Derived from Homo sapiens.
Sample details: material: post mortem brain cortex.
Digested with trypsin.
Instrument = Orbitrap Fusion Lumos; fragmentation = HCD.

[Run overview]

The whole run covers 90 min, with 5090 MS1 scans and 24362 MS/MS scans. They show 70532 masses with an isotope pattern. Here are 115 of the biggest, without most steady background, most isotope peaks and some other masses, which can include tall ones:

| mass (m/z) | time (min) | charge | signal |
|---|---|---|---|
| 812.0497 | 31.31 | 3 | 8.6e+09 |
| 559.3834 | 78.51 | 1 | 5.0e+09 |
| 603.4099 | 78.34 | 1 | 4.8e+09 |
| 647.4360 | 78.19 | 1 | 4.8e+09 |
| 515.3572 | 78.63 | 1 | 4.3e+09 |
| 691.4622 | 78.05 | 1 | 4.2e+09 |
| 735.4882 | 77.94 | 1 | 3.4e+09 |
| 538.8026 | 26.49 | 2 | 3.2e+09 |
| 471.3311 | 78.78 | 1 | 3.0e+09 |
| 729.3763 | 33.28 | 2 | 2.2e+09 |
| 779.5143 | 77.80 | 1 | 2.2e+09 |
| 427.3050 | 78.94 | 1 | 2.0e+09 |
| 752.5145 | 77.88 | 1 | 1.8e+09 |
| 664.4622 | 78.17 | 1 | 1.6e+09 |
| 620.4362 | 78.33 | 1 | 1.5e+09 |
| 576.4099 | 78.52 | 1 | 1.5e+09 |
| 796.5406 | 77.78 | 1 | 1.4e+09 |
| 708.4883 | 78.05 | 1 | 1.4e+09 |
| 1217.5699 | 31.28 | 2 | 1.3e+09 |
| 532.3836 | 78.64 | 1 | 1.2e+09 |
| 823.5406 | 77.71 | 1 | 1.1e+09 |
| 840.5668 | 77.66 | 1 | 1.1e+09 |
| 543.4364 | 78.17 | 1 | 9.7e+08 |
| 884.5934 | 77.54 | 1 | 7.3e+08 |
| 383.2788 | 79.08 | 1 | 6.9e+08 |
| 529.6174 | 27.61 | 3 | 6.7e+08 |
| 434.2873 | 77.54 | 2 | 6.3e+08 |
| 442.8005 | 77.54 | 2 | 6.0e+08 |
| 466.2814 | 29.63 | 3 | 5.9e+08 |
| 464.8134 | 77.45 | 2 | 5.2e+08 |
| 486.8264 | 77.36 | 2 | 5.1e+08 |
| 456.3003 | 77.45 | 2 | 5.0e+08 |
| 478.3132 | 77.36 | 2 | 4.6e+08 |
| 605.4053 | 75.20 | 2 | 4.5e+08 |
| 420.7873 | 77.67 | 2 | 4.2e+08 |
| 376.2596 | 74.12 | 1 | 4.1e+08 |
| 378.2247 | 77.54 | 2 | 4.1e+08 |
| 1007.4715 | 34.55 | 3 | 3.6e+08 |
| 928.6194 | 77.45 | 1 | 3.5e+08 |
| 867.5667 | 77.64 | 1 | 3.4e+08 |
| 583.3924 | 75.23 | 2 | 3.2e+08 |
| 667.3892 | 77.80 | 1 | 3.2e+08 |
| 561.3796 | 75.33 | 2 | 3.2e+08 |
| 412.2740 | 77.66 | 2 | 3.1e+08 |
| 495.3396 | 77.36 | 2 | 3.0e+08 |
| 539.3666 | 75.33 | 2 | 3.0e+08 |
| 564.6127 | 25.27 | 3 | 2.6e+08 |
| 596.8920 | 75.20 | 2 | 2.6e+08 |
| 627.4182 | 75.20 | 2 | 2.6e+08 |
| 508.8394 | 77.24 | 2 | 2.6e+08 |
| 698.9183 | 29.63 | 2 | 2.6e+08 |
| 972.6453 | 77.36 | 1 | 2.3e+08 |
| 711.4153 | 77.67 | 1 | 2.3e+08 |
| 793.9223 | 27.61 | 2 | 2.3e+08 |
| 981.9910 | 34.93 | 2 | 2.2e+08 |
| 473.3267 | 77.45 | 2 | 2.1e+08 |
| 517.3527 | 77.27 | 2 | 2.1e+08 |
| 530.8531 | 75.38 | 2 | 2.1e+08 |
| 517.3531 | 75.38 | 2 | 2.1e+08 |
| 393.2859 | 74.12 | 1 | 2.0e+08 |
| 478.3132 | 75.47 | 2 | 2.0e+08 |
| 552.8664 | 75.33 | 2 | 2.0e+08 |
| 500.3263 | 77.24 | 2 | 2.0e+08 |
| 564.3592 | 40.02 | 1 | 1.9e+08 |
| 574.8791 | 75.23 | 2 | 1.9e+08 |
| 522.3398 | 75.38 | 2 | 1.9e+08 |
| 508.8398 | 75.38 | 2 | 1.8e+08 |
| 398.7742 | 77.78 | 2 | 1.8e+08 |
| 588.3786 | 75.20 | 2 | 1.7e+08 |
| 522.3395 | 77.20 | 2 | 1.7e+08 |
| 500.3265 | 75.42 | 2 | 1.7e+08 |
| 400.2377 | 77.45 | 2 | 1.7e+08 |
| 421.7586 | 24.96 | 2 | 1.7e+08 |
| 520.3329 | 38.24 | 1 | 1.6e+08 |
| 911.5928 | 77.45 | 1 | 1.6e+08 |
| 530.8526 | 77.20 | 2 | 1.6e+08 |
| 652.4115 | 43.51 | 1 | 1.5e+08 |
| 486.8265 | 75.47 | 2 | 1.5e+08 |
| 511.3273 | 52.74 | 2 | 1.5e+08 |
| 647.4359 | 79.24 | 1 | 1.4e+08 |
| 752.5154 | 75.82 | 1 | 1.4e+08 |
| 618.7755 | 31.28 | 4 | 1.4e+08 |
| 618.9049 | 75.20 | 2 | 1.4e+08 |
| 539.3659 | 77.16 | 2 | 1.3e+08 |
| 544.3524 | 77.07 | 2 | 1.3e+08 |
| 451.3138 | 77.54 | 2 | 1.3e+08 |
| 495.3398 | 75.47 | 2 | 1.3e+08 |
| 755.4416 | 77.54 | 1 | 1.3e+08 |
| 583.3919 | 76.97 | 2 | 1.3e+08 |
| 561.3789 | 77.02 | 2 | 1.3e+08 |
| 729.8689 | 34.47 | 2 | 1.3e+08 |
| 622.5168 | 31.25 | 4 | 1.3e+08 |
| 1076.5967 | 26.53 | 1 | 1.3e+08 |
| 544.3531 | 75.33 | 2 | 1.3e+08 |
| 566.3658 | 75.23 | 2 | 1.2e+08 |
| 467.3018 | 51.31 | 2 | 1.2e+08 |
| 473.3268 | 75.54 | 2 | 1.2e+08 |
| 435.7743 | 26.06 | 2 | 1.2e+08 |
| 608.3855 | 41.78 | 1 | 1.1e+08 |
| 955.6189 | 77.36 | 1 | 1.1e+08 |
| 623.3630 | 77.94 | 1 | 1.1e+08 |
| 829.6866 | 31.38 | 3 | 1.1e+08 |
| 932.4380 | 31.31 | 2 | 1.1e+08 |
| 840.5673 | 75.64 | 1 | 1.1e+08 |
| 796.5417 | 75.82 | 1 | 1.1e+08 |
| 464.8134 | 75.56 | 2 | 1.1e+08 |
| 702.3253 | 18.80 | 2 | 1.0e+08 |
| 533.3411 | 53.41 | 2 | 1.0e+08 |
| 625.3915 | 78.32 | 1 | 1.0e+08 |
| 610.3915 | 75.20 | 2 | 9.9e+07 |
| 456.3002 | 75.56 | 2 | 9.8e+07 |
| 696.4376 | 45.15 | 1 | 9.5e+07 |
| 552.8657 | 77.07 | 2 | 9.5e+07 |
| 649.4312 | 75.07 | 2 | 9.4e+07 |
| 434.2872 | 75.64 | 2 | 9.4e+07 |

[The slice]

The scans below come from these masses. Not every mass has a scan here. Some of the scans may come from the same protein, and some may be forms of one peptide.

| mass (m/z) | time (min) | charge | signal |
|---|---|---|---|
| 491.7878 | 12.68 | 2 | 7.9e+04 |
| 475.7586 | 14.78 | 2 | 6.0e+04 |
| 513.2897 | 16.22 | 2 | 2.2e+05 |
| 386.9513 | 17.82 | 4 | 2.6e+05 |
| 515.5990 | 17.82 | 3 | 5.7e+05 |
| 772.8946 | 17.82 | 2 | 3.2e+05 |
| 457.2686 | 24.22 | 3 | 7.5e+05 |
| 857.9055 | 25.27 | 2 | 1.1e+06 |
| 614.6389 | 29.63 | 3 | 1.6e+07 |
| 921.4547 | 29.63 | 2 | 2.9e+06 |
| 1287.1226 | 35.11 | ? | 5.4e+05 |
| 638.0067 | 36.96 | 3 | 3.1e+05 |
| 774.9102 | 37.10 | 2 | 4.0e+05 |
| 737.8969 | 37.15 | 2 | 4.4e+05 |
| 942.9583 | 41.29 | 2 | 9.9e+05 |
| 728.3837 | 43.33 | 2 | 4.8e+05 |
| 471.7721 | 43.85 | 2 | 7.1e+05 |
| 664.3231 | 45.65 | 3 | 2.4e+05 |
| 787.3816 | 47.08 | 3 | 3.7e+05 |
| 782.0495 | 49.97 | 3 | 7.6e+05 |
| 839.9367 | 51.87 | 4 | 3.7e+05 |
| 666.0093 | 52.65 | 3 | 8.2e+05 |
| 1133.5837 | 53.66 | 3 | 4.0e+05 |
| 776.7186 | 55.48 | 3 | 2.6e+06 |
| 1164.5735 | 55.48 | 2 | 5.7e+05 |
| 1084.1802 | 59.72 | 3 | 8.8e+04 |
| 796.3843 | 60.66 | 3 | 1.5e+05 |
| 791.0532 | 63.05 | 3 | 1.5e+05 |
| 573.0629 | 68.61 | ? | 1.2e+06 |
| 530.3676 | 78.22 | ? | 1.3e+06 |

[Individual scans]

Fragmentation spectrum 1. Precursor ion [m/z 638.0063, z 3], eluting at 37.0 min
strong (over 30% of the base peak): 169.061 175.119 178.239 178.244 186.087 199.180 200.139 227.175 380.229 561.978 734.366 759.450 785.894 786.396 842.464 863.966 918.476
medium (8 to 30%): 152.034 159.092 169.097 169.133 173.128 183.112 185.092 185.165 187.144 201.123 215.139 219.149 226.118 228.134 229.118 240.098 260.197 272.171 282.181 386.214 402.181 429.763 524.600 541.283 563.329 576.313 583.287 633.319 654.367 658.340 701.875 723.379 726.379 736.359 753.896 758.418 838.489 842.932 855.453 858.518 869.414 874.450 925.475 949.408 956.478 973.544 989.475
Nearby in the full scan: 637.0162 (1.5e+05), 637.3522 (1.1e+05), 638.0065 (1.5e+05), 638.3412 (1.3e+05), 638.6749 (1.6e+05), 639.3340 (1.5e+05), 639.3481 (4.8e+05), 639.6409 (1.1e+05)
Best candidate: GQPALWDK(+43.01)DVPVYKPR (long shot); or (+43.01)-GQPALWDKDVPVYKPR (long shot)
The fragments leave the site open.
From: Choline dehydrogenase, mitochondrial (CHDH, Q8NE62), if the peptide is right
Fragment matches (first sequence):
- y1, 175.119
- y2, 272.171
- y4, 563.329
- y6, 759.450
- y6^2, 380.229
- y7, 858.518
- y7^2, 429.763
- y8, 973.544
- y11^2, 723.379
- y14^2, 863.966
- y14^3, 576.313
- b2, 186.087
- y14-17^2, 855.453
- b2-17, 169.061
- PAL internal, 282.181
- PALWD internal, 583.287
- immonium W, 159.092

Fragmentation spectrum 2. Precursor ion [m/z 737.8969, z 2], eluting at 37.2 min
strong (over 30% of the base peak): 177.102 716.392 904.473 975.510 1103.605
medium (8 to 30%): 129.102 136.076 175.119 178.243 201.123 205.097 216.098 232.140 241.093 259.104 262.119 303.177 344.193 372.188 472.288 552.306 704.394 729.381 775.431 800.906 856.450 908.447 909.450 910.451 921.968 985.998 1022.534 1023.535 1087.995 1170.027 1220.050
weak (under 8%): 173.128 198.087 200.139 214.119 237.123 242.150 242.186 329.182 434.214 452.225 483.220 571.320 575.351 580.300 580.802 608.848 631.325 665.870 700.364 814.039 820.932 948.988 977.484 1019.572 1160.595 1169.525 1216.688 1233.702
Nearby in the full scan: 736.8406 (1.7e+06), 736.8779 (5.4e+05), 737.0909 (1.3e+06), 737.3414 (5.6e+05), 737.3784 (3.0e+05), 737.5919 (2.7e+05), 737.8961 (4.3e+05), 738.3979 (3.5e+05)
Best candidate: (+43.01)-TNLKAEAETLVSR (very likely)
From: Choline dehydrogenase, mitochondrial (CHDH, Q8NE62)
Fragment matches:
- y1, 175.119
- y5, 575.351
- y6, 704.394
- y7, 775.431
- y8, 904.473
- y9, 975.510
- y10, 1103.605
- y10^2, 552.306
- y11, 1216.688
- y11^2, 608.848
- y12^2, 665.870
- b2, 259.104
- b3, 372.188
- b5, 571.320
- b6, 700.364
- b2-18, 241.093
- a3, 344.193
- precursor-17^2, 729.381
- KA internal, 200.139
- LK internal, 242.186
- KAE internal, 329.182

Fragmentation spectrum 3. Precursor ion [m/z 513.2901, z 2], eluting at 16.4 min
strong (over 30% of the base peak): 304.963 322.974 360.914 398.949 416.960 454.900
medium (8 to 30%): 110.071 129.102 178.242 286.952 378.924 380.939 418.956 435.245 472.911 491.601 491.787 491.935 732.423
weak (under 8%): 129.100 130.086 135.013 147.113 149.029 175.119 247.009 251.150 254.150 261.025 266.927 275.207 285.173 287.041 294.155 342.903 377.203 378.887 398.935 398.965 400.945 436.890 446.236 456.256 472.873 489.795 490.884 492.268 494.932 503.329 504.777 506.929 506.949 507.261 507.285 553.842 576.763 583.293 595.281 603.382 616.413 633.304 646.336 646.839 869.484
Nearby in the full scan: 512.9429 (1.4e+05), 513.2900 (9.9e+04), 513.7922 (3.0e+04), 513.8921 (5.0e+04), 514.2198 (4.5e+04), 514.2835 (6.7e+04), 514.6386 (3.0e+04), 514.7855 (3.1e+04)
Best candidate: (+43.01)-IHETNLKK (toss-up)
From: Aconitate hydratase, mitochondrial (ACO2, Q99798), if the peptide is right
Fragment matches:
- y1, 147.113
- y2, 275.207
- y5, 603.382
- y6, 732.423
- y7, 869.484
- y7^2, 435.245
- b2, 294.155
- y1-17, 130.086
- a1, 129.102
- precursor-17^2, 504.777
- immonium H, 110.071

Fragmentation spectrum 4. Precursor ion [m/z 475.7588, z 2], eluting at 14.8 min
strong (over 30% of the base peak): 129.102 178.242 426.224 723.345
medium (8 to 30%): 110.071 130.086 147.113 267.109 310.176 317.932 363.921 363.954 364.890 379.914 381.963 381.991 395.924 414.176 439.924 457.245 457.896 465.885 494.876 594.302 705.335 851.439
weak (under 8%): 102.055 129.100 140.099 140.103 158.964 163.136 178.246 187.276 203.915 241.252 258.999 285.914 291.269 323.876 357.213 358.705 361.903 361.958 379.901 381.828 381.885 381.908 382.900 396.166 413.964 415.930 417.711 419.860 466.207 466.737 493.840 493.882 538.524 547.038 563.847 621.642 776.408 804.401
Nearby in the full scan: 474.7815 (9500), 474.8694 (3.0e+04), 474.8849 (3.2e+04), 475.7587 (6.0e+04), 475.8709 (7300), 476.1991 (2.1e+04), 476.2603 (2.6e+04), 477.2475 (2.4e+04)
Best candidate: VKEHFYK (near certain)
From: Phenylalanine--tRNA ligase, mitochondrial (FARS2, O95363)
Fragment matches:
- y1, 147.113
- y2, 310.176
- y3, 457.245
- y4, 594.302
- y5, 723.345
- y6, 851.439
- y6^2, 426.224
- b3, 357.213
- b6, 804.401
- y1-18, 129.102
- y1-17, 130.086
- y5-18, 705.335
- y6-17^2, 417.711
- a6, 776.408
- EHF-18 internal, 396.166
- EHF internal, 414.176
- immonium E, 102.055
- immonium H, 110.071

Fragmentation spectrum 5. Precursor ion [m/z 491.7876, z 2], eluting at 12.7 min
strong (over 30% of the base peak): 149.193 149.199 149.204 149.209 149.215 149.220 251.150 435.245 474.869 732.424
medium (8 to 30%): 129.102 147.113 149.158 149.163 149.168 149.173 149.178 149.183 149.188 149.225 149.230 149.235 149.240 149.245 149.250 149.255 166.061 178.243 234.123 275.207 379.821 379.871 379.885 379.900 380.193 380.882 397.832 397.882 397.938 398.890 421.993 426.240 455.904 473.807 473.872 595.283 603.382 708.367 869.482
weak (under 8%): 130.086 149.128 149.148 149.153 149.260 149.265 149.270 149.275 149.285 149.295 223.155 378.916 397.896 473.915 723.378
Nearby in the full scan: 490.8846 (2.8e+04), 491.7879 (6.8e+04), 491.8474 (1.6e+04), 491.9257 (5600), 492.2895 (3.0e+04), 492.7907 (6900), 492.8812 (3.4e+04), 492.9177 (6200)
Best candidate: IHETNLKK (near certain)
From: Aconitate hydratase, mitochondrial (ACO2, Q99798)
Fragment matches:
- y1, 147.113
- y2, 275.207
- y5, 603.382
- y6, 732.424
- y7, 869.482
- y7^2, 435.245
- b2, 251.150
- b3, 380.193
- b5, 595.283
- b6, 708.367
- y1-18, 129.102
- y1-17, 130.086
- y7-18^2, 426.240
- a2, 223.155

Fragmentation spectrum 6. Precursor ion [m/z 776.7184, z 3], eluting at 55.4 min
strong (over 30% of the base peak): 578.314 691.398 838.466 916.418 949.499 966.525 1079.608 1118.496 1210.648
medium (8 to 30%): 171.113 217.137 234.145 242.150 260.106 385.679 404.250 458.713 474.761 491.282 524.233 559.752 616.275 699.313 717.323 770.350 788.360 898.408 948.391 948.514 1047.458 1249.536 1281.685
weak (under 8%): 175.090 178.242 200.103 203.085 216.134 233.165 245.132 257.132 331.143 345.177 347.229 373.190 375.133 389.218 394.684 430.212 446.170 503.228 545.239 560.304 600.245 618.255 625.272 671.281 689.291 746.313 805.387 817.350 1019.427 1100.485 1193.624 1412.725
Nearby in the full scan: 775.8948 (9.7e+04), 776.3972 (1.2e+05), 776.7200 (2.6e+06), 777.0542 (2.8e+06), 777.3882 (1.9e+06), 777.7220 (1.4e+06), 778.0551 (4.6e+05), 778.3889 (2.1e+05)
Best candidate: VAMQDATAQMAMLQFISSGLSK (near certain)
From: Aconitate hydratase, mitochondrial (ACO2, Q99798)
Fragment matches:
- y2, 234.145
- y3, 347.229
- y4, 404.250
- y5, 491.282
- y6, 578.314
- y7, 691.398
- y8, 838.466
- y9, 966.525
- y10, 1079.608
- y11, 1210.648
- y12, 1281.685
- y13, 1412.725
- b2, 171.113
- b4, 430.212
- b5, 545.239
- b6, 616.275
- b7, 717.323
- b8, 788.360
- b9, 916.418
- b10, 1047.458
- b11, 1118.496
- b12, 1249.536
- y2-18, 216.134
- y6-18, 560.304
- y9-18, 948.514
- y9-17, 949.499
- y9-18^2, 474.761
- y11-17, 1193.624
- b7-18, 699.313
- b8-18, 770.350
- b9-18, 898.408
- b11-18, 1100.485
- AM-28 internal, 175.090
- AQ internal, 200.103
- AM internal, 203.085
- ML-28 internal, 217.137
- LQ internal, 242.150
- ML internal, 245.132
- MQ internal, 260.106
- AMQ internal, 331.143
- ISSG internal, 345.177
- MLQ internal, 373.190
- MQD internal, 375.133
- LQF internal, 389.218
- AMQD internal, 446.170

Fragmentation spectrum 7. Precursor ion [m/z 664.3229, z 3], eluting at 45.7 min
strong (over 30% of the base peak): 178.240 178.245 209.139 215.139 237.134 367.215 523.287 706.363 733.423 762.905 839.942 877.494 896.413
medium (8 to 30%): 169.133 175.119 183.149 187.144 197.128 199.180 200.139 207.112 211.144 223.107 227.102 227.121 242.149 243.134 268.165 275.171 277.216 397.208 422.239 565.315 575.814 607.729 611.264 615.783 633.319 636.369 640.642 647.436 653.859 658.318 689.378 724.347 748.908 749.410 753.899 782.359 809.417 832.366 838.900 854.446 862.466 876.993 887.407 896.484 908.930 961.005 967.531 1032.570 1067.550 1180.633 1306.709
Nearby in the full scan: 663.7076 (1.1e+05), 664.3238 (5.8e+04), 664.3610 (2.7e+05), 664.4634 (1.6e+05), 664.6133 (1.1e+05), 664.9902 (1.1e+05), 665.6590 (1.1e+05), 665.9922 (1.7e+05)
Best candidate: no reliable match

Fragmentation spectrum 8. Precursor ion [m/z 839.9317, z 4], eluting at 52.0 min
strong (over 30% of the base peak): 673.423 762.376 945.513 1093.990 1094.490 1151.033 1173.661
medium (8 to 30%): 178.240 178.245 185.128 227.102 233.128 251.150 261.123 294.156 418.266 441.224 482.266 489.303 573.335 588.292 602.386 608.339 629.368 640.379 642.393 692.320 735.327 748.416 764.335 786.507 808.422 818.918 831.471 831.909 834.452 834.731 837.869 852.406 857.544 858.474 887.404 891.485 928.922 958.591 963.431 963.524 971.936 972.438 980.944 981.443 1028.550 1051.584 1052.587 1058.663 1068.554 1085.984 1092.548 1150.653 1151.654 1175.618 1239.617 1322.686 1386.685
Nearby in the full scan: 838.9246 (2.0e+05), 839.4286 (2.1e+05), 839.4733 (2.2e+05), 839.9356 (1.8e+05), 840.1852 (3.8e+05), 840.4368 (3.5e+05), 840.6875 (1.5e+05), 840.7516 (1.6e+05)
Best candidate: NFTGR(+0.98)NDANPETHAFVTSPEIVTALAIAGTLK (toss-up); or N(+0.98)FTGRNDANPETHAFVTSPEIVTALAIAGTLK (long shot); or NFTGRNDAN(+0.98)PETHAFVTSPEIVTALAIAGTLK (long shot); or NFTGRN(+0.98)DANPETHAFVTSPEIVTALAIAGTLK (long shot)
The fragments leave the site open.
From: Aconitate hydratase, mitochondrial (ACO2, Q99798)
Fragment matches (first sequence):
- y4, 418.266
- y5, 489.303
- y6, 602.386
- y7, 673.423
- y8, 786.507
- y9, 857.544
- y10, 958.591
- b18^2, 980.944
- b20^2, 1093.990
- b18-18^2, 971.936
- b18-18^2 isotope, 972.438

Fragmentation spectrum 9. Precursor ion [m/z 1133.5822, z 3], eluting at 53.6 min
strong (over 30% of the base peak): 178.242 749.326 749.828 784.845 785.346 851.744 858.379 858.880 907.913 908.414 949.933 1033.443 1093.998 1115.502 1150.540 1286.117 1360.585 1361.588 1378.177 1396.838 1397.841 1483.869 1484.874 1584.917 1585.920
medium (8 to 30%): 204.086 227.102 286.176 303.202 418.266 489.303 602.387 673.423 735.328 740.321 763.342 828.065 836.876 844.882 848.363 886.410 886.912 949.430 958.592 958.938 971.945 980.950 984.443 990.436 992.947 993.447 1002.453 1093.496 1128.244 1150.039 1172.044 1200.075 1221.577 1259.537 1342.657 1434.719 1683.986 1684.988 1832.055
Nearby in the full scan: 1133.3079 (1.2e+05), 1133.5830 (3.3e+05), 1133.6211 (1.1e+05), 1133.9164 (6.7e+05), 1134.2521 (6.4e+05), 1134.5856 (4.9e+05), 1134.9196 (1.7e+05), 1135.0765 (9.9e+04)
Best candidate: (+43.01)-NFTGRNDANPETHAFVTSPEIVTALAIAGTLK (long shot)
From: Aconitate hydratase, mitochondrial (ACO2, Q99798), if the peptide is right
Fragment matches:
- y4, 418.266
- y5, 489.303
- y6, 602.387
- y7, 673.423
- y10, 958.592
- y14, 1396.838
- y15, 1483.869
- y16, 1584.917
- y17, 1683.986
- b7, 848.363
- b9, 1033.443
- b11, 1259.537
- b12, 1360.585
- b13^2, 749.326
- b14^2, 784.845
- b15^2, 858.379
- b16^2, 907.913
- b13-18^2, 740.321
- b17-18^2, 949.430
- b18-18^2, 992.947
- b18-17^2, 993.447
- TAL internal, 286.176
- b13^2 isotope, 749.828
- b14^2 isotope, 785.346
- b15^2 isotope, 858.880
- b16^2 isotope, 908.414
- b17-18^2 isotope, 949.933
- b12 isotope, 1361.588
- y14 isotope, 1397.841
- y15 isotope, 1484.874
- y16 isotope, 1585.920
- y17 isotope, 1684.988

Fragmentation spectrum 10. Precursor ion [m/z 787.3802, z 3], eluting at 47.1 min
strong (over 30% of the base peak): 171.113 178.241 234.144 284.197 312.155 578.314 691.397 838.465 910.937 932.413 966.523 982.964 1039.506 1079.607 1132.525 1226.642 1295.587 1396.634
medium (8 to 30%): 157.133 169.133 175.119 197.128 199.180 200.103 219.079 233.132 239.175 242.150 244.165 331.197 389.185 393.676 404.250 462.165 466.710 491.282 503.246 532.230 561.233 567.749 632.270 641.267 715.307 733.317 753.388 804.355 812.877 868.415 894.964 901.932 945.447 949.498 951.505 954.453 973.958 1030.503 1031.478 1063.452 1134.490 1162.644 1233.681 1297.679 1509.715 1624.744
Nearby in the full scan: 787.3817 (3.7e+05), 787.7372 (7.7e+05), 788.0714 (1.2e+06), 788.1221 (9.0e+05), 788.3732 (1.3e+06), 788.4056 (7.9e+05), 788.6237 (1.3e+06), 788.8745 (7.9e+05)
Relative to scan 6, the neutral mass is about 31.99 Da heavier. Recurring here: scan 6's y2, y4, y5, y6, y7, y8, y9 and y10.
Best candidate: VAM(+15.99)QDATAQMAM(+15.99)LQFISSGLSK (near certain)
From: Aconitate hydratase, mitochondrial (ACO2, Q99798)
Fragment matches:
- y2, 234.144
- y4, 404.250
- y5, 491.282
- y6, 578.314
- y7, 691.397
- y8, 838.465
- y9, 966.523
- y10, 1079.607
- y11, 1226.642
- y12, 1297.679
- b2, 171.113
- b5, 561.233
- b6, 632.270
- b7, 733.317
- b8, 804.355
- b9, 932.413
- b10, 1063.452
- b11, 1134.490
- y9-17, 949.498
- y11-64, 1162.644
- y12-64, 1233.681
- b7-18, 715.307
- M(+15.99)LQ internal, 389.185
- AM(+15.99)QD internal, 462.165
Probably mixed in: VALIGSPVDLTYTYDHLGDSPK (3+, m/z 787.74): y2 244.165, b3 284.197, y3 331.197, y5 503.246, y7 753.388, y8 868.415, y9 1031.478, y10 1132.525, y11 1295.587, y12 1396.634, y13 1509.715, y14 1624.744

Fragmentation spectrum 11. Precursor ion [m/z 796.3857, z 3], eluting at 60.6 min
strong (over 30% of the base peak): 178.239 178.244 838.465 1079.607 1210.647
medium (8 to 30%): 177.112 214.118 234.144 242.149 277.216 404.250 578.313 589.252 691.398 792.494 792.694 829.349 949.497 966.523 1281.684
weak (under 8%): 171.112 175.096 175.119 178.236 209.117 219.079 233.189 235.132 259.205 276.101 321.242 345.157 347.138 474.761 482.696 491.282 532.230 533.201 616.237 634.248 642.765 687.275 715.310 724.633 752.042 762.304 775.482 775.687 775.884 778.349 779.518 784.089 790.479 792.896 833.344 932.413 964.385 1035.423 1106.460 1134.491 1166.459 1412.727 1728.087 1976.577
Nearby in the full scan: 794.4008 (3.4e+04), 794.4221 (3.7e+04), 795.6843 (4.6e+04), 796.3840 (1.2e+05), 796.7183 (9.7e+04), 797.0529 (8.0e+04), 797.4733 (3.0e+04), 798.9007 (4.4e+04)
Compared with scan 10, the neutral mass is about 27.02 Da heavier. Recurring here: scan 10's y2, y4, y5, y6, y7, y8, y9 and y10.
Best candidate: (+43.01)-VAM(+15.99)QDATAQMAMLQFISSGLSK (toss-up); or (+43.01)-VAMQDATAQM(+15.99)AMLQFISSGLSK (long shot)
The fragments leave the site open.
From: Aconitate hydratase, mitochondrial (ACO2, Q99798), if the peptide is right
Fragment matches (first sequence):
- y2, 234.144
- y4, 404.250
- y5, 491.282
- y6, 578.313
- y7, 691.398
- y8, 838.465
- y9, 966.523
- y10, 1079.607
- y11, 1210.647
- y12, 1281.684
- y13, 1412.727
- b2, 214.118
- b10, 1106.460
- y9-17, 949.497
- y9-18^2, 474.761
- b8-18, 829.349
- AM(+15.99)Q internal, 347.138

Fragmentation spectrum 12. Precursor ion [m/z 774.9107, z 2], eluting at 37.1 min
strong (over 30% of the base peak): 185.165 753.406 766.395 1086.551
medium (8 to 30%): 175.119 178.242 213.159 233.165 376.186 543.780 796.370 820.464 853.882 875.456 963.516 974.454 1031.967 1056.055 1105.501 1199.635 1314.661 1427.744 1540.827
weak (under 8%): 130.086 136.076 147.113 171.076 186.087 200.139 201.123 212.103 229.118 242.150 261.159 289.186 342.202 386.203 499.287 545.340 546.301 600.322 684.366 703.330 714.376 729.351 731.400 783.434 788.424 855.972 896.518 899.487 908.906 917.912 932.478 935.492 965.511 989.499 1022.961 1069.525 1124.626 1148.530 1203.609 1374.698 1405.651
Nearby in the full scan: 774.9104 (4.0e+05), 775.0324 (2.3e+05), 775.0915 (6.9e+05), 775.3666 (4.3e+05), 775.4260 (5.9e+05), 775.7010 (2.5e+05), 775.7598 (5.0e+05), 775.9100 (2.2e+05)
Best candidate: (+43.01)-ATIERDGYAQILR (long shot)
From: Aconitate hydratase, mitochondrial (ACO2, Q99798), if the peptide is right
Fragment matches:
- y1, 175.119
- y7, 820.464
- y8, 935.492
- y9^2, 546.301
- b6, 729.351
- b10, 1148.530
- b12, 1374.698
- y10-17, 1203.609
- precursor-17^2, 766.395
- immonium Y, 136.076

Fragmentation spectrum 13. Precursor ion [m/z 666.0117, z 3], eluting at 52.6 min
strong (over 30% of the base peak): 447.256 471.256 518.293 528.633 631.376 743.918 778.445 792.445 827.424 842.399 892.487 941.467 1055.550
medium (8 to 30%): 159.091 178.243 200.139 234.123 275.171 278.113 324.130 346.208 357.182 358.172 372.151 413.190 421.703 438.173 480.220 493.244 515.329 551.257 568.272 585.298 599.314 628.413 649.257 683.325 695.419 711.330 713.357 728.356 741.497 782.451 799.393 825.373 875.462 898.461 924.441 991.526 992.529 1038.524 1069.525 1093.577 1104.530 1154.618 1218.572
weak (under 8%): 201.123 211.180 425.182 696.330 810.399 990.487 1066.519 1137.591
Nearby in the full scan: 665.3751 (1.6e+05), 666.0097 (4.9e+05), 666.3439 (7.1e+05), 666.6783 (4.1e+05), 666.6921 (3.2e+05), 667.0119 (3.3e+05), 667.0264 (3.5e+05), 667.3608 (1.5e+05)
Best candidate: (+43.01)-AKDINQEVYNFLATAGAK (toss-up)
From: Aconitate hydratase, mitochondrial (ACO2, Q99798), if the peptide is right
Fragment matches:
- y3, 275.171
- y4, 346.208
- y5, 447.256
- y6, 518.293
- y7, 631.376
- y8, 778.445
- y9, 892.487
- y10, 1055.550
- y11, 1154.618
- b3, 358.172
- b4, 471.256
- b5, 585.298
- b6, 713.357
- b6^2, 357.182
- b7, 842.399
- b7^2, 421.703
- b8, 941.467
- b9, 1104.530
- b10, 1218.572
- b11^2, 683.325
- y2-18, 200.139
- y2-17, 201.123
- y9-17, 875.462
- y10-17, 1038.524
- y11-17, 1137.591
- b5-17, 568.272
- b6-17, 696.330
- b7-17, 825.373
- b7-17^2, 413.190
- b8-17, 924.441
- YN internal, 278.113
- NQE internal, 372.151
- YNF internal, 425.182

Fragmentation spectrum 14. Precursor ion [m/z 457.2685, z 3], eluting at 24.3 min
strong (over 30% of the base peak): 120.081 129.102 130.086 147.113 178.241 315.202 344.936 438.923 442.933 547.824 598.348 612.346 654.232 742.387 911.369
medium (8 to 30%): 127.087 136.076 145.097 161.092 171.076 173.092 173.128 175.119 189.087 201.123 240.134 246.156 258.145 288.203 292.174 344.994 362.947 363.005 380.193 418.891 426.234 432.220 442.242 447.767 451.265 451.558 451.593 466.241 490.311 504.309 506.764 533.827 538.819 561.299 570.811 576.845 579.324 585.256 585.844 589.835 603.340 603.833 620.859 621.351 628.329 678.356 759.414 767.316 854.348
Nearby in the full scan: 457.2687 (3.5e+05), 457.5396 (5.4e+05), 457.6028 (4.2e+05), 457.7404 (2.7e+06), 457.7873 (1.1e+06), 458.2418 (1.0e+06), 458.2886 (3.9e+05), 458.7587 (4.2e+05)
Best candidate: (+43.01)-RLNRPLTLSEK (very likely)
From: Aconitate hydratase, mitochondrial (ACO2, Q99798)
Fragment matches:
- y1, 147.113
- y10^2, 585.844
- b4^2, 292.174
- b7^2, 447.767
- b8^2, 504.309
- b9^2, 547.824
- b10^2, 612.346
- y1-18, 129.102
- y1-17, 130.086
- y2-18, 258.145
- y3-18^2, 173.092
- y10-18^2, 576.845
- b9-18^2, 538.819
- b10-18^2, 603.340
- b10-17^2, 603.833
- precursor-18^3, 451.265
- precursor-17^3, 451.593

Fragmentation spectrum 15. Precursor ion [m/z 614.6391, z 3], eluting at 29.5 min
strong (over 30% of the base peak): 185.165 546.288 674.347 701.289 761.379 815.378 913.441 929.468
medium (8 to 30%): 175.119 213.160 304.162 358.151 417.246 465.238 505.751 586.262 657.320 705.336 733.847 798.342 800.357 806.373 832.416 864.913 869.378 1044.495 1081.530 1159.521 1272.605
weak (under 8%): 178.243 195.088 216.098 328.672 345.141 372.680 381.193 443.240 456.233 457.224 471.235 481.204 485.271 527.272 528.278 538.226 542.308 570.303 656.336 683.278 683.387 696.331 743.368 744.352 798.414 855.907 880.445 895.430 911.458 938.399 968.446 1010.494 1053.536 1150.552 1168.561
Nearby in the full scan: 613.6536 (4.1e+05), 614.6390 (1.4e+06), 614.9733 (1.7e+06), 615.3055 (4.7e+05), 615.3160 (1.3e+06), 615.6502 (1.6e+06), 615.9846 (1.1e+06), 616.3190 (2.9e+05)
Best candidate: IVYGHLDDPASQEIER (near certain)
From: Aconitate hydratase, mitochondrial (ACO2, Q99798)
Fragment matches:
- y1, 175.119
- y2, 304.162
- y3, 417.246
- y4, 546.288
- y5, 674.347
- y6, 761.379
- y6^2, 381.193
- y7, 832.416
- y8, 929.468
- y8^2, 465.238
- y9, 1044.495
- y10, 1159.521
- y11, 1272.605
- y12^2, 705.336
- y13^2, 733.847
- y14^2, 815.378
- y15^2, 864.913
- b2, 213.160
- b5, 570.303
- b6, 683.387
- b7, 798.414
- b8, 913.441
- b8^2, 457.224
- b9, 1010.494
- b9^2, 505.751
- b10, 1081.530
- b11, 1168.561
- y4-18, 528.278
- y5-18, 656.336
- y5-17, 657.320
- y5-18^2, 328.672
- y6-18, 743.368
- y6-17, 744.352
- y6-17^2, 372.680
- y8-18, 911.458
- y8-18^2, 456.233
- y12-18^2, 696.331
- y14-18^2, 806.373
- y15-18^2, 855.907
- b8-18, 895.430
- b11-18, 1150.552
- a2, 185.165
- a5, 542.308
- a10, 1053.536
- GH internal, 195.088
- SQ internal, 216.098
- SQE internal, 345.141
- YGH internal, 358.151
- YGHL internal, 471.235
- HLDD internal, 481.204

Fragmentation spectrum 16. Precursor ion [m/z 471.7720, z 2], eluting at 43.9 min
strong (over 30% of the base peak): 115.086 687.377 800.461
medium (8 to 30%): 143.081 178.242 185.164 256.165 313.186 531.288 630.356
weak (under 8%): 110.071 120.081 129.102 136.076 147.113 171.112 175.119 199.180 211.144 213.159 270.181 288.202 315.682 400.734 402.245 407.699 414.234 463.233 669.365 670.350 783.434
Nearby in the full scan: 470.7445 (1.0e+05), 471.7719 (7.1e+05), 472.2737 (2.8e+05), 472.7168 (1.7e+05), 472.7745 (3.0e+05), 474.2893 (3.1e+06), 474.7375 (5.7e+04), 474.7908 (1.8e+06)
Best candidate: (+43.01)-VLGVENLR (likely)
From: Choline dehydrogenase, mitochondrial (CHDH, Q8NE62), if the peptide is right
Fragment matches:
- y1, 175.119
- y2, 288.202
- y3, 402.245
- y4, 531.288
- y5, 630.356
- y5^2, 315.682
- y6, 687.377
- y7, 800.461
- y7^2, 400.734
- b1, 143.081
- b2, 256.165
- b3, 313.186
- y6-18, 669.365
- y6-17, 670.350
- y7-17, 783.434
- a1, 115.086
- LG internal, 171.112
- LGV internal, 270.181

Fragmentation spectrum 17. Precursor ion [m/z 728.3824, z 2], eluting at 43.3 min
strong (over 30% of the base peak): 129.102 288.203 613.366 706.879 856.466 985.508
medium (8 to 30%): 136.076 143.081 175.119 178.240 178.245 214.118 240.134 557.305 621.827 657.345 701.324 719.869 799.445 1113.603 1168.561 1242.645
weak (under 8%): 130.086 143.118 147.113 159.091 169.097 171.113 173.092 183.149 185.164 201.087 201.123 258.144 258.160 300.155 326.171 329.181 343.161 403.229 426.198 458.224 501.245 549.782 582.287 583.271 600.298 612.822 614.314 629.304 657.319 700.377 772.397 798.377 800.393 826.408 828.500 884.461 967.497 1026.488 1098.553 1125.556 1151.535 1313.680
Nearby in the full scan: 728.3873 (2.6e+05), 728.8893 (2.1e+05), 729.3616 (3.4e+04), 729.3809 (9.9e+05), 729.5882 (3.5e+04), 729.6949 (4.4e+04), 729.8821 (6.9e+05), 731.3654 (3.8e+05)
Best candidate: (+43.01)-VAEKEGWPLDIR (very likely)
From: Aconitate hydratase, mitochondrial (ACO2, Q99798)
Fragment matches:
- y1, 175.119
- y2, 288.203
- y3, 403.229
- y5, 613.366
- y6, 799.445
- y7, 856.466
- y8, 985.508
- y9, 1113.603
- y9^2, 557.305
- y10, 1242.645
- y10^2, 621.827
- y11, 1313.680
- y11^2, 657.345
- b1, 143.081
- b2, 214.118
- b3, 343.161
- b5, 600.298
- b6, 657.319
- b10, 1168.561
- y8-18, 967.497
- y10-18^2, 612.822
- b5-18, 582.287
- b5-17, 583.271
- b10-17, 1151.535
- precursor-17^2, 719.869
- AE-28 internal, 173.092
- AE internal, 201.087
- EK-18 internal, 240.134
- EK internal, 258.144
- PLD internal, 326.171
- AEK internal, 329.181
- AEKE internal, 458.224
- KEGW internal, 501.245
- immonium W, 159.091

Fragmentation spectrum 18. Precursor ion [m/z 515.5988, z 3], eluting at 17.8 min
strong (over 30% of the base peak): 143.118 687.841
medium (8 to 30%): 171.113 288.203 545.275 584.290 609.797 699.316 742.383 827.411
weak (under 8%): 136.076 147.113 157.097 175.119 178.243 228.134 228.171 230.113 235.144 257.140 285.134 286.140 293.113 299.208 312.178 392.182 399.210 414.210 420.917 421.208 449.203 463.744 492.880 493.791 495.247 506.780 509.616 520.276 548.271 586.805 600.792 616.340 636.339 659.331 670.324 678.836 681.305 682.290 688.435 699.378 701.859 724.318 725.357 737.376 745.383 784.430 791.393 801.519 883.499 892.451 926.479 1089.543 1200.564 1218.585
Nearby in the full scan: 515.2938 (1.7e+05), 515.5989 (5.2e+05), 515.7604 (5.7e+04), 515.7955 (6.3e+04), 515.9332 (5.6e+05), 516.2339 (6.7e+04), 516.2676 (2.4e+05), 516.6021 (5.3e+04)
Best candidate: AVGVEYVKN(+0.98)GQSHR (near certain)
From: Choline dehydrogenase, mitochondrial (CHDH, Q8NE62)
Fragment matches:
- y1, 175.119
- y2, 312.178
- y3, 399.210
- y5, 584.290
- y6, 699.316
- y7, 827.411
- y7^2, 414.210
- y8, 926.479
- y8^2, 463.744
- y9, 1089.543
- y9^2, 545.275
- y10, 1218.585
- y10^2, 609.797
- y11^2, 659.331
- y12^2, 687.841
- y13^2, 737.376
- b2, 171.113
- b3, 228.134
- y6-18, 681.305
- y6-17, 682.290
- y10-18^2, 600.792
- y12-18^2, 678.836
- a2, 143.118
- VG internal, 157.097
- VK internal, 228.171
- GVE internal, 286.140
- EY internal, 293.113
- VEY internal, 392.182
- GVEY internal, 449.203
- EYVK internal, 520.276
- immonium Y, 136.076

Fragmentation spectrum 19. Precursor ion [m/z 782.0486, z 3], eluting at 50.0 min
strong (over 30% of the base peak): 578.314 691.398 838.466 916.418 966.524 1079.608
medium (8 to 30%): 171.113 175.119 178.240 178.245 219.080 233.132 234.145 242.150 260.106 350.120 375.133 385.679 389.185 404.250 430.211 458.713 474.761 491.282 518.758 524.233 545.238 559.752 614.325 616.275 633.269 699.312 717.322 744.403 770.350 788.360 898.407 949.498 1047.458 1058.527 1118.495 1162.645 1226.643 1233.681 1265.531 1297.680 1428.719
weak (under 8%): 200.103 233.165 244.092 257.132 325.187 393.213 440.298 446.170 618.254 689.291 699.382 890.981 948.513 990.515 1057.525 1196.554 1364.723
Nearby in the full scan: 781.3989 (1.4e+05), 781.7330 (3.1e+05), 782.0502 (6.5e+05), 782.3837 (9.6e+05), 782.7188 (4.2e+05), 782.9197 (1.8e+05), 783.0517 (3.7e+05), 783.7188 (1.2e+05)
Compared with scan 10, this peptide measures about 15.99 Da lighter. Recurring here: scan 10's y5, y6, y7, y8, y9, y10, y11 and y12. Moved by the same mass: that scan's b5 to 545.238, b6 to 616.275, b7 to 717.322, b8 to 788.360, b9 to 916.418.
Best candidate: VAMQDATAQMAM(+15.99)LQFISSGLSK (near certain)
From: Aconitate hydratase, mitochondrial (ACO2, Q99798)
Fragment matches:
- y2, 234.145
- y4, 404.250
- y5, 491.282
- y6, 578.314
- y7, 691.398
- y8, 838.466
- y9, 966.524
- y10, 1079.608
- y11, 1226.643
- y12, 1297.680
- y13, 1428.719
- b2, 171.113
- b4, 430.211
- b5, 545.238
- b6, 616.275
- b7, 717.322
- b8, 788.360
- b9, 916.418
- b10, 1047.458
- b11, 1118.495
- b12, 1265.531
- y9-18, 948.513
- y9-17, 949.498
- y9-18^2, 474.761
- y11-64, 1162.645
- y12-64, 1233.681
- y13-64, 1364.723
- b7-18, 699.312
- b8-18, 770.350
- b9-18, 898.407
- AQ internal, 200.103
- AM(+15.99) internal, 219.080
- LQ internal, 242.150
- QD internal, 244.092
- MQ internal, 260.106
- MAM(+15.99) internal, 350.120
- MQD internal, 375.133
- M(+15.99)LQ internal, 389.185
- AMQD internal, 446.170

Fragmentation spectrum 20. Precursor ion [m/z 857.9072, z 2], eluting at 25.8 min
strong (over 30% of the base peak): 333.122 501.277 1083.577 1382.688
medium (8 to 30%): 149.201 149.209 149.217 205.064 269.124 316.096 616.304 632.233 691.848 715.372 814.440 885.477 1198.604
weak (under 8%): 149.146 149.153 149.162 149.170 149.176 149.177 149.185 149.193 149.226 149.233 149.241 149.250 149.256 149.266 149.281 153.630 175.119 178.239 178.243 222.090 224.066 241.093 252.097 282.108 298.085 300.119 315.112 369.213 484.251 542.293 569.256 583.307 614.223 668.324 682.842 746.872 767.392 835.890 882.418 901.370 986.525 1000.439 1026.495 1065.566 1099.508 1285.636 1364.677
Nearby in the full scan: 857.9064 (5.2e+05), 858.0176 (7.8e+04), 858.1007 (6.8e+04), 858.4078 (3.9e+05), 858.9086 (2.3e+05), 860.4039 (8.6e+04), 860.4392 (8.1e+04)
Best candidate: M(+15.99)GQPSDPTAVVDPQTR (near certain)
From: Choline dehydrogenase, mitochondrial (CHDH, Q8NE62)
Fragment matches:
- y1, 175.119
- y4, 501.277
- y5, 616.304
- y6, 715.372
- y7, 814.440
- y8, 885.477
- y9, 986.525
- y10, 1083.577
- y10^2, 542.293
- y11, 1198.604
- y12, 1285.636
- y13, 1382.688
- y13^2, 691.848
- b2, 205.064
- b3, 333.122
- b6, 632.233
- b9, 901.370
- b10, 1000.439
- b11, 1099.508
- y4-17, 484.251
- y10-18, 1065.566
- y13-18, 1364.677
- y13-18^2, 682.842
- y14-18^2, 746.872
- b3-64, 269.124
- b3-18, 315.112
- b3-17, 316.096
- b6-18, 614.223
- PSD-18 internal, 282.108
- PSD internal, 300.119
- PTAV internal, 369.213
- PSDPTA internal, 569.256
- PTAVVD internal, 583.307

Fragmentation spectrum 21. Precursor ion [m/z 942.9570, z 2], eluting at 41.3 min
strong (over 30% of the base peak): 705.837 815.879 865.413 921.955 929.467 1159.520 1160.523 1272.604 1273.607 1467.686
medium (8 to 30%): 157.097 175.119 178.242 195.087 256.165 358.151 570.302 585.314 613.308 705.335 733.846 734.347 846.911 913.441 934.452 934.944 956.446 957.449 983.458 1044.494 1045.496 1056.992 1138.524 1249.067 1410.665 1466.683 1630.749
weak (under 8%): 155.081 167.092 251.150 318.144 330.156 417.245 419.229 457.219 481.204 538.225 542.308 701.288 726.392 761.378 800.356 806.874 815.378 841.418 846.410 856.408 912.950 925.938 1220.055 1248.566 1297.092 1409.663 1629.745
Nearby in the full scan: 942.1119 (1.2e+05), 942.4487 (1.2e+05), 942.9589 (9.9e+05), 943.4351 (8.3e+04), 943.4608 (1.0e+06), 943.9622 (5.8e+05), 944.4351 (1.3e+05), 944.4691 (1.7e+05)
Compared with scan 15, the neutral mass is about 43.00 Da heavier. The peaks in common include scan 15's y6, y8, y9, y10, y11, y12^2, y13^2 and y14^2. Shifted by that mass: that scan's b2 to 256.165, b5 to 613.308, b6 to 726.392, b7 to 841.418, b8 to 956.446.
Best candidate: (+43.01)-IVYGHLDDPASQEIER (likely)
From: Aconitate hydratase, mitochondrial (ACO2, Q99798), if the peptide is right
Fragment matches:
- y1, 175.119
- y3, 417.245
- y6, 761.378
- y8, 929.467
- y9, 1044.494
- y10, 1159.520
- y11, 1272.604
- y12, 1409.663
- y12^2, 705.335
- y13, 1466.683
- y13^2, 733.846
- y14, 1629.745
- y14^2, 815.378
- b1, 157.097
- b2, 256.165
- b3, 419.229
- b5, 613.308
- b6, 726.392
- b7, 841.418
- b8, 956.446
- a5, 585.314
- precursor-17^2, 934.452
- YGH internal, 358.151
- VYGH internal, 457.219
- HLDD internal, 481.204
- y9 isotope, 1045.496
- y10 isotope, 1160.523
- y11 isotope, 1273.607

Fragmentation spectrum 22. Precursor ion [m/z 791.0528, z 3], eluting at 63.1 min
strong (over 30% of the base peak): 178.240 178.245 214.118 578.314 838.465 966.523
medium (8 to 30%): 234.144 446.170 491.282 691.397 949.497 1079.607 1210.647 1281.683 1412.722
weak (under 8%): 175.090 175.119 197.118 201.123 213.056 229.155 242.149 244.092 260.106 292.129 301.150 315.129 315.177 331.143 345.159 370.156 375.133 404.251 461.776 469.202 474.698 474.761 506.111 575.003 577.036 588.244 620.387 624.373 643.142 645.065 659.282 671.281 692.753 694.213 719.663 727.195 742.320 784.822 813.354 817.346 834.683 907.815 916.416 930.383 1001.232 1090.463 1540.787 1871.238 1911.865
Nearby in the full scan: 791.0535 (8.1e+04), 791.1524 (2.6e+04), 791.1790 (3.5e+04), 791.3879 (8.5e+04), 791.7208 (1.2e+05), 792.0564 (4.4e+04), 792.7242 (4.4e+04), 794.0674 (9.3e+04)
Relative to scan 6, the neutral mass is about 43.00 Da heavier. Recurring here: scan 6's y6, y7, y8, y9, y10, y11, y12 and y13. Shifted by that mass: that scan's b2 to 214.118, b5 to 588.244, b6 to 659.282, b10 to 1090.463.
Best candidate: (+43.01)-VAMQDATAQMAMLQFISSGLSK (very likely)
From: Aconitate hydratase, mitochondrial (ACO2, Q99798)
Fragment matches:
- y2, 234.144
- y4, 404.251
- y5, 491.282
- y6, 578.314
- y7, 691.397
- y8, 838.465
- y9, 966.523
- y10, 1079.607
- y11, 1210.647
- y12, 1281.683
- y13, 1412.722
- y14, 1540.787
- b2, 214.118
- b3, 345.159
- b5, 588.244
- b6, 659.282
- b10, 1090.463
- y9-17, 949.497
- y9-18^2, 474.761
- b7-18, 742.320
- b8-18, 813.354
- IS internal, 201.123
- LQ internal, 242.149
- QD internal, 244.092
- MQ internal, 260.106
- TAQ internal, 301.150
- QDA internal, 315.129
- AMQ internal, 331.143
- MQD internal, 375.133
- AMQD internal, 446.170

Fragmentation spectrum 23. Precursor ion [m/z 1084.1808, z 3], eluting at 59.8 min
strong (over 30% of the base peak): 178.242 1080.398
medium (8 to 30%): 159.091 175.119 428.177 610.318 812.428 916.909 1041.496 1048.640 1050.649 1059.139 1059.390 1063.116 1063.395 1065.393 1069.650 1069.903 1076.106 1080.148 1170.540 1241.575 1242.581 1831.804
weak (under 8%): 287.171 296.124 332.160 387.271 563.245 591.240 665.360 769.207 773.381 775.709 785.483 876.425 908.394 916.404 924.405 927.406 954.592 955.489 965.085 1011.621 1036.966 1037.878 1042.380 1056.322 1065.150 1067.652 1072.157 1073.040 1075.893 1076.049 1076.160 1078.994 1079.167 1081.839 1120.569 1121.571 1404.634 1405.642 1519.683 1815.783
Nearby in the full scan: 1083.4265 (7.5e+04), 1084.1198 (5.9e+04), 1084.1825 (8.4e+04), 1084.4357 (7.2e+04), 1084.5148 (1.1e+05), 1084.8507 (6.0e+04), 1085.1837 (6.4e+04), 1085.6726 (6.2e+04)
Best candidate: YPAVINDISFWLPSENYAENDFYDLVR (very likely)
From: Phenylalanine--tRNA ligase, mitochondrial (FARS2, O95363)
Fragment matches:
- y1, 175.119
- y3, 387.271
- y5, 665.360
- y6, 812.428
- y8, 1041.496
- y9, 1170.540
- y10, 1241.575
- y11, 1404.634
- y15, 1831.804
- y15^2, 916.404
- b3, 332.160
- b7, 773.381
- b10, 1120.569
- b9-18, 955.489
- immonium W, 159.091
- y15^2 isotope, 916.909
- b10 isotope, 1121.571
- y10 isotope, 1242.581
- y11 isotope, 1405.642

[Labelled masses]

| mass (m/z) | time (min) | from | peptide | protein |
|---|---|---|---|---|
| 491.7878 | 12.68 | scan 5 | IHETNLKK | ACO2 |
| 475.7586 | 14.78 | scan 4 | VKEHFYK | FARS2 |
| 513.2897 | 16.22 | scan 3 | (+43.01)-IHETNLKK (only a guess) | ACO2, if the peptide is right |
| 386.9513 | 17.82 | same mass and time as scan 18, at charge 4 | AVGVEYVKN(+0.98)GQSHR | CHDH |
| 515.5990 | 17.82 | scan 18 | AVGVEYVKN(+0.98)GQSHR | CHDH |
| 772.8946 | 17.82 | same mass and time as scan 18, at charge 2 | AVGVEYVKN(+0.98)GQSHR | CHDH |
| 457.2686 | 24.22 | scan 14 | (+43.01)-RLNRPLTLSEK | ACO2 |
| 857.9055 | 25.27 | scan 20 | M(+15.99)GQPSDPTAVVDPQTR | CHDH |
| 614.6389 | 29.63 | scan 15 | IVYGHLDDPASQEIER | ACO2 |
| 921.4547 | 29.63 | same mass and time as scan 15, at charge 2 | IVYGHLDDPASQEIER | ACO2 |
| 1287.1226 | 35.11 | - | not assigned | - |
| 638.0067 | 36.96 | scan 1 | GQPALWDK(+43.01)DVPVYKPR (only a guess) | CHDH, if the peptide is right |
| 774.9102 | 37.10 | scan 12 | (+43.01)-ATIERDGYAQILR (only a guess) | ACO2, if the peptide is right |
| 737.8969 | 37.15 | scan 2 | (+43.01)-TNLKAEAETLVSR | CHDH |
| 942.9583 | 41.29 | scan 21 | (+43.01)-IVYGHLDDPASQEIER (uncertain) | ACO2, if the peptide is right |
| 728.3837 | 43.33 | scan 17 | (+43.01)-VAEKEGWPLDIR | ACO2 |
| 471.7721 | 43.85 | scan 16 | (+43.01)-VLGVENLR (uncertain) | CHDH, if the peptide is right |
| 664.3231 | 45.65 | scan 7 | not assigned | - |
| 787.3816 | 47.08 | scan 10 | VAM(+15.99)QDATAQMAM(+15.99)LQFISSGLSK | ACO2 |
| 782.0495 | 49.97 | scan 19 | VAMQDATAQMAM(+15.99)LQFISSGLSK | ACO2 |
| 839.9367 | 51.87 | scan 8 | NFTGR(+0.98)NDANPETHAFVTSPEIVTALAIAGTLK (site uncertain) | ACO2 |
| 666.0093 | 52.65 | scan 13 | (+43.01)-AKDINQEVYNFLATAGAK (uncertain) | ACO2, if the peptide is right |
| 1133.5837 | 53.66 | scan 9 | (+43.01)-NFTGRNDANPETHAFVTSPEIVTALAIAGTLK (only a guess) | ACO2, if the peptide is right |
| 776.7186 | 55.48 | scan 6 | VAMQDATAQMAMLQFISSGLSK | ACO2 |
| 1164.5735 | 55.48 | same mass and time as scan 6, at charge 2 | VAMQDATAQMAMLQFISSGLSK | ACO2 |
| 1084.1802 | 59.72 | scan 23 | YPAVINDISFWLPSENYAENDFYDLVR | FARS2 |
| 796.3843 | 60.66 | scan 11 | (+43.01)-VAM(+15.99)QDATAQMAMLQFISSGLSK (uncertain) | ACO2, if the peptide is right |
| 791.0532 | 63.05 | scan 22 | (+43.01)-VAMQDATAQMAMLQFISSGLSK | ACO2 |
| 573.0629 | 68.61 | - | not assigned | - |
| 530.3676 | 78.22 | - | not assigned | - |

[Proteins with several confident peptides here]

- Scans 2, 18 and 20: 3 peptides of Choline dehydrogenase, mitochondrial (CHDH, Q8NE62). These scans cover residues 252-264, 272-285 and 518-533 of its 594 residues. Scans 1 and 16 may belong here too.
- Scans 4 and 23: 2 peptides of Phenylalanine--tRNA ligase, mitochondrial (FARS2, O95363). These scans cover residues 93-99 and 360-386 of its 451 residues.
- Scans 5, 6, 8, 10, 14, 15, 17, 19 and 22: 6 peptides of Aconitate hydratase, mitochondrial (ACO2, Q99798). These scans cover residues 58-84, 96-117, 367-378, 475-506 and 694-701 of its 780 residues. Scans 3, 9, 11, 12, 13 and 21 may belong here too.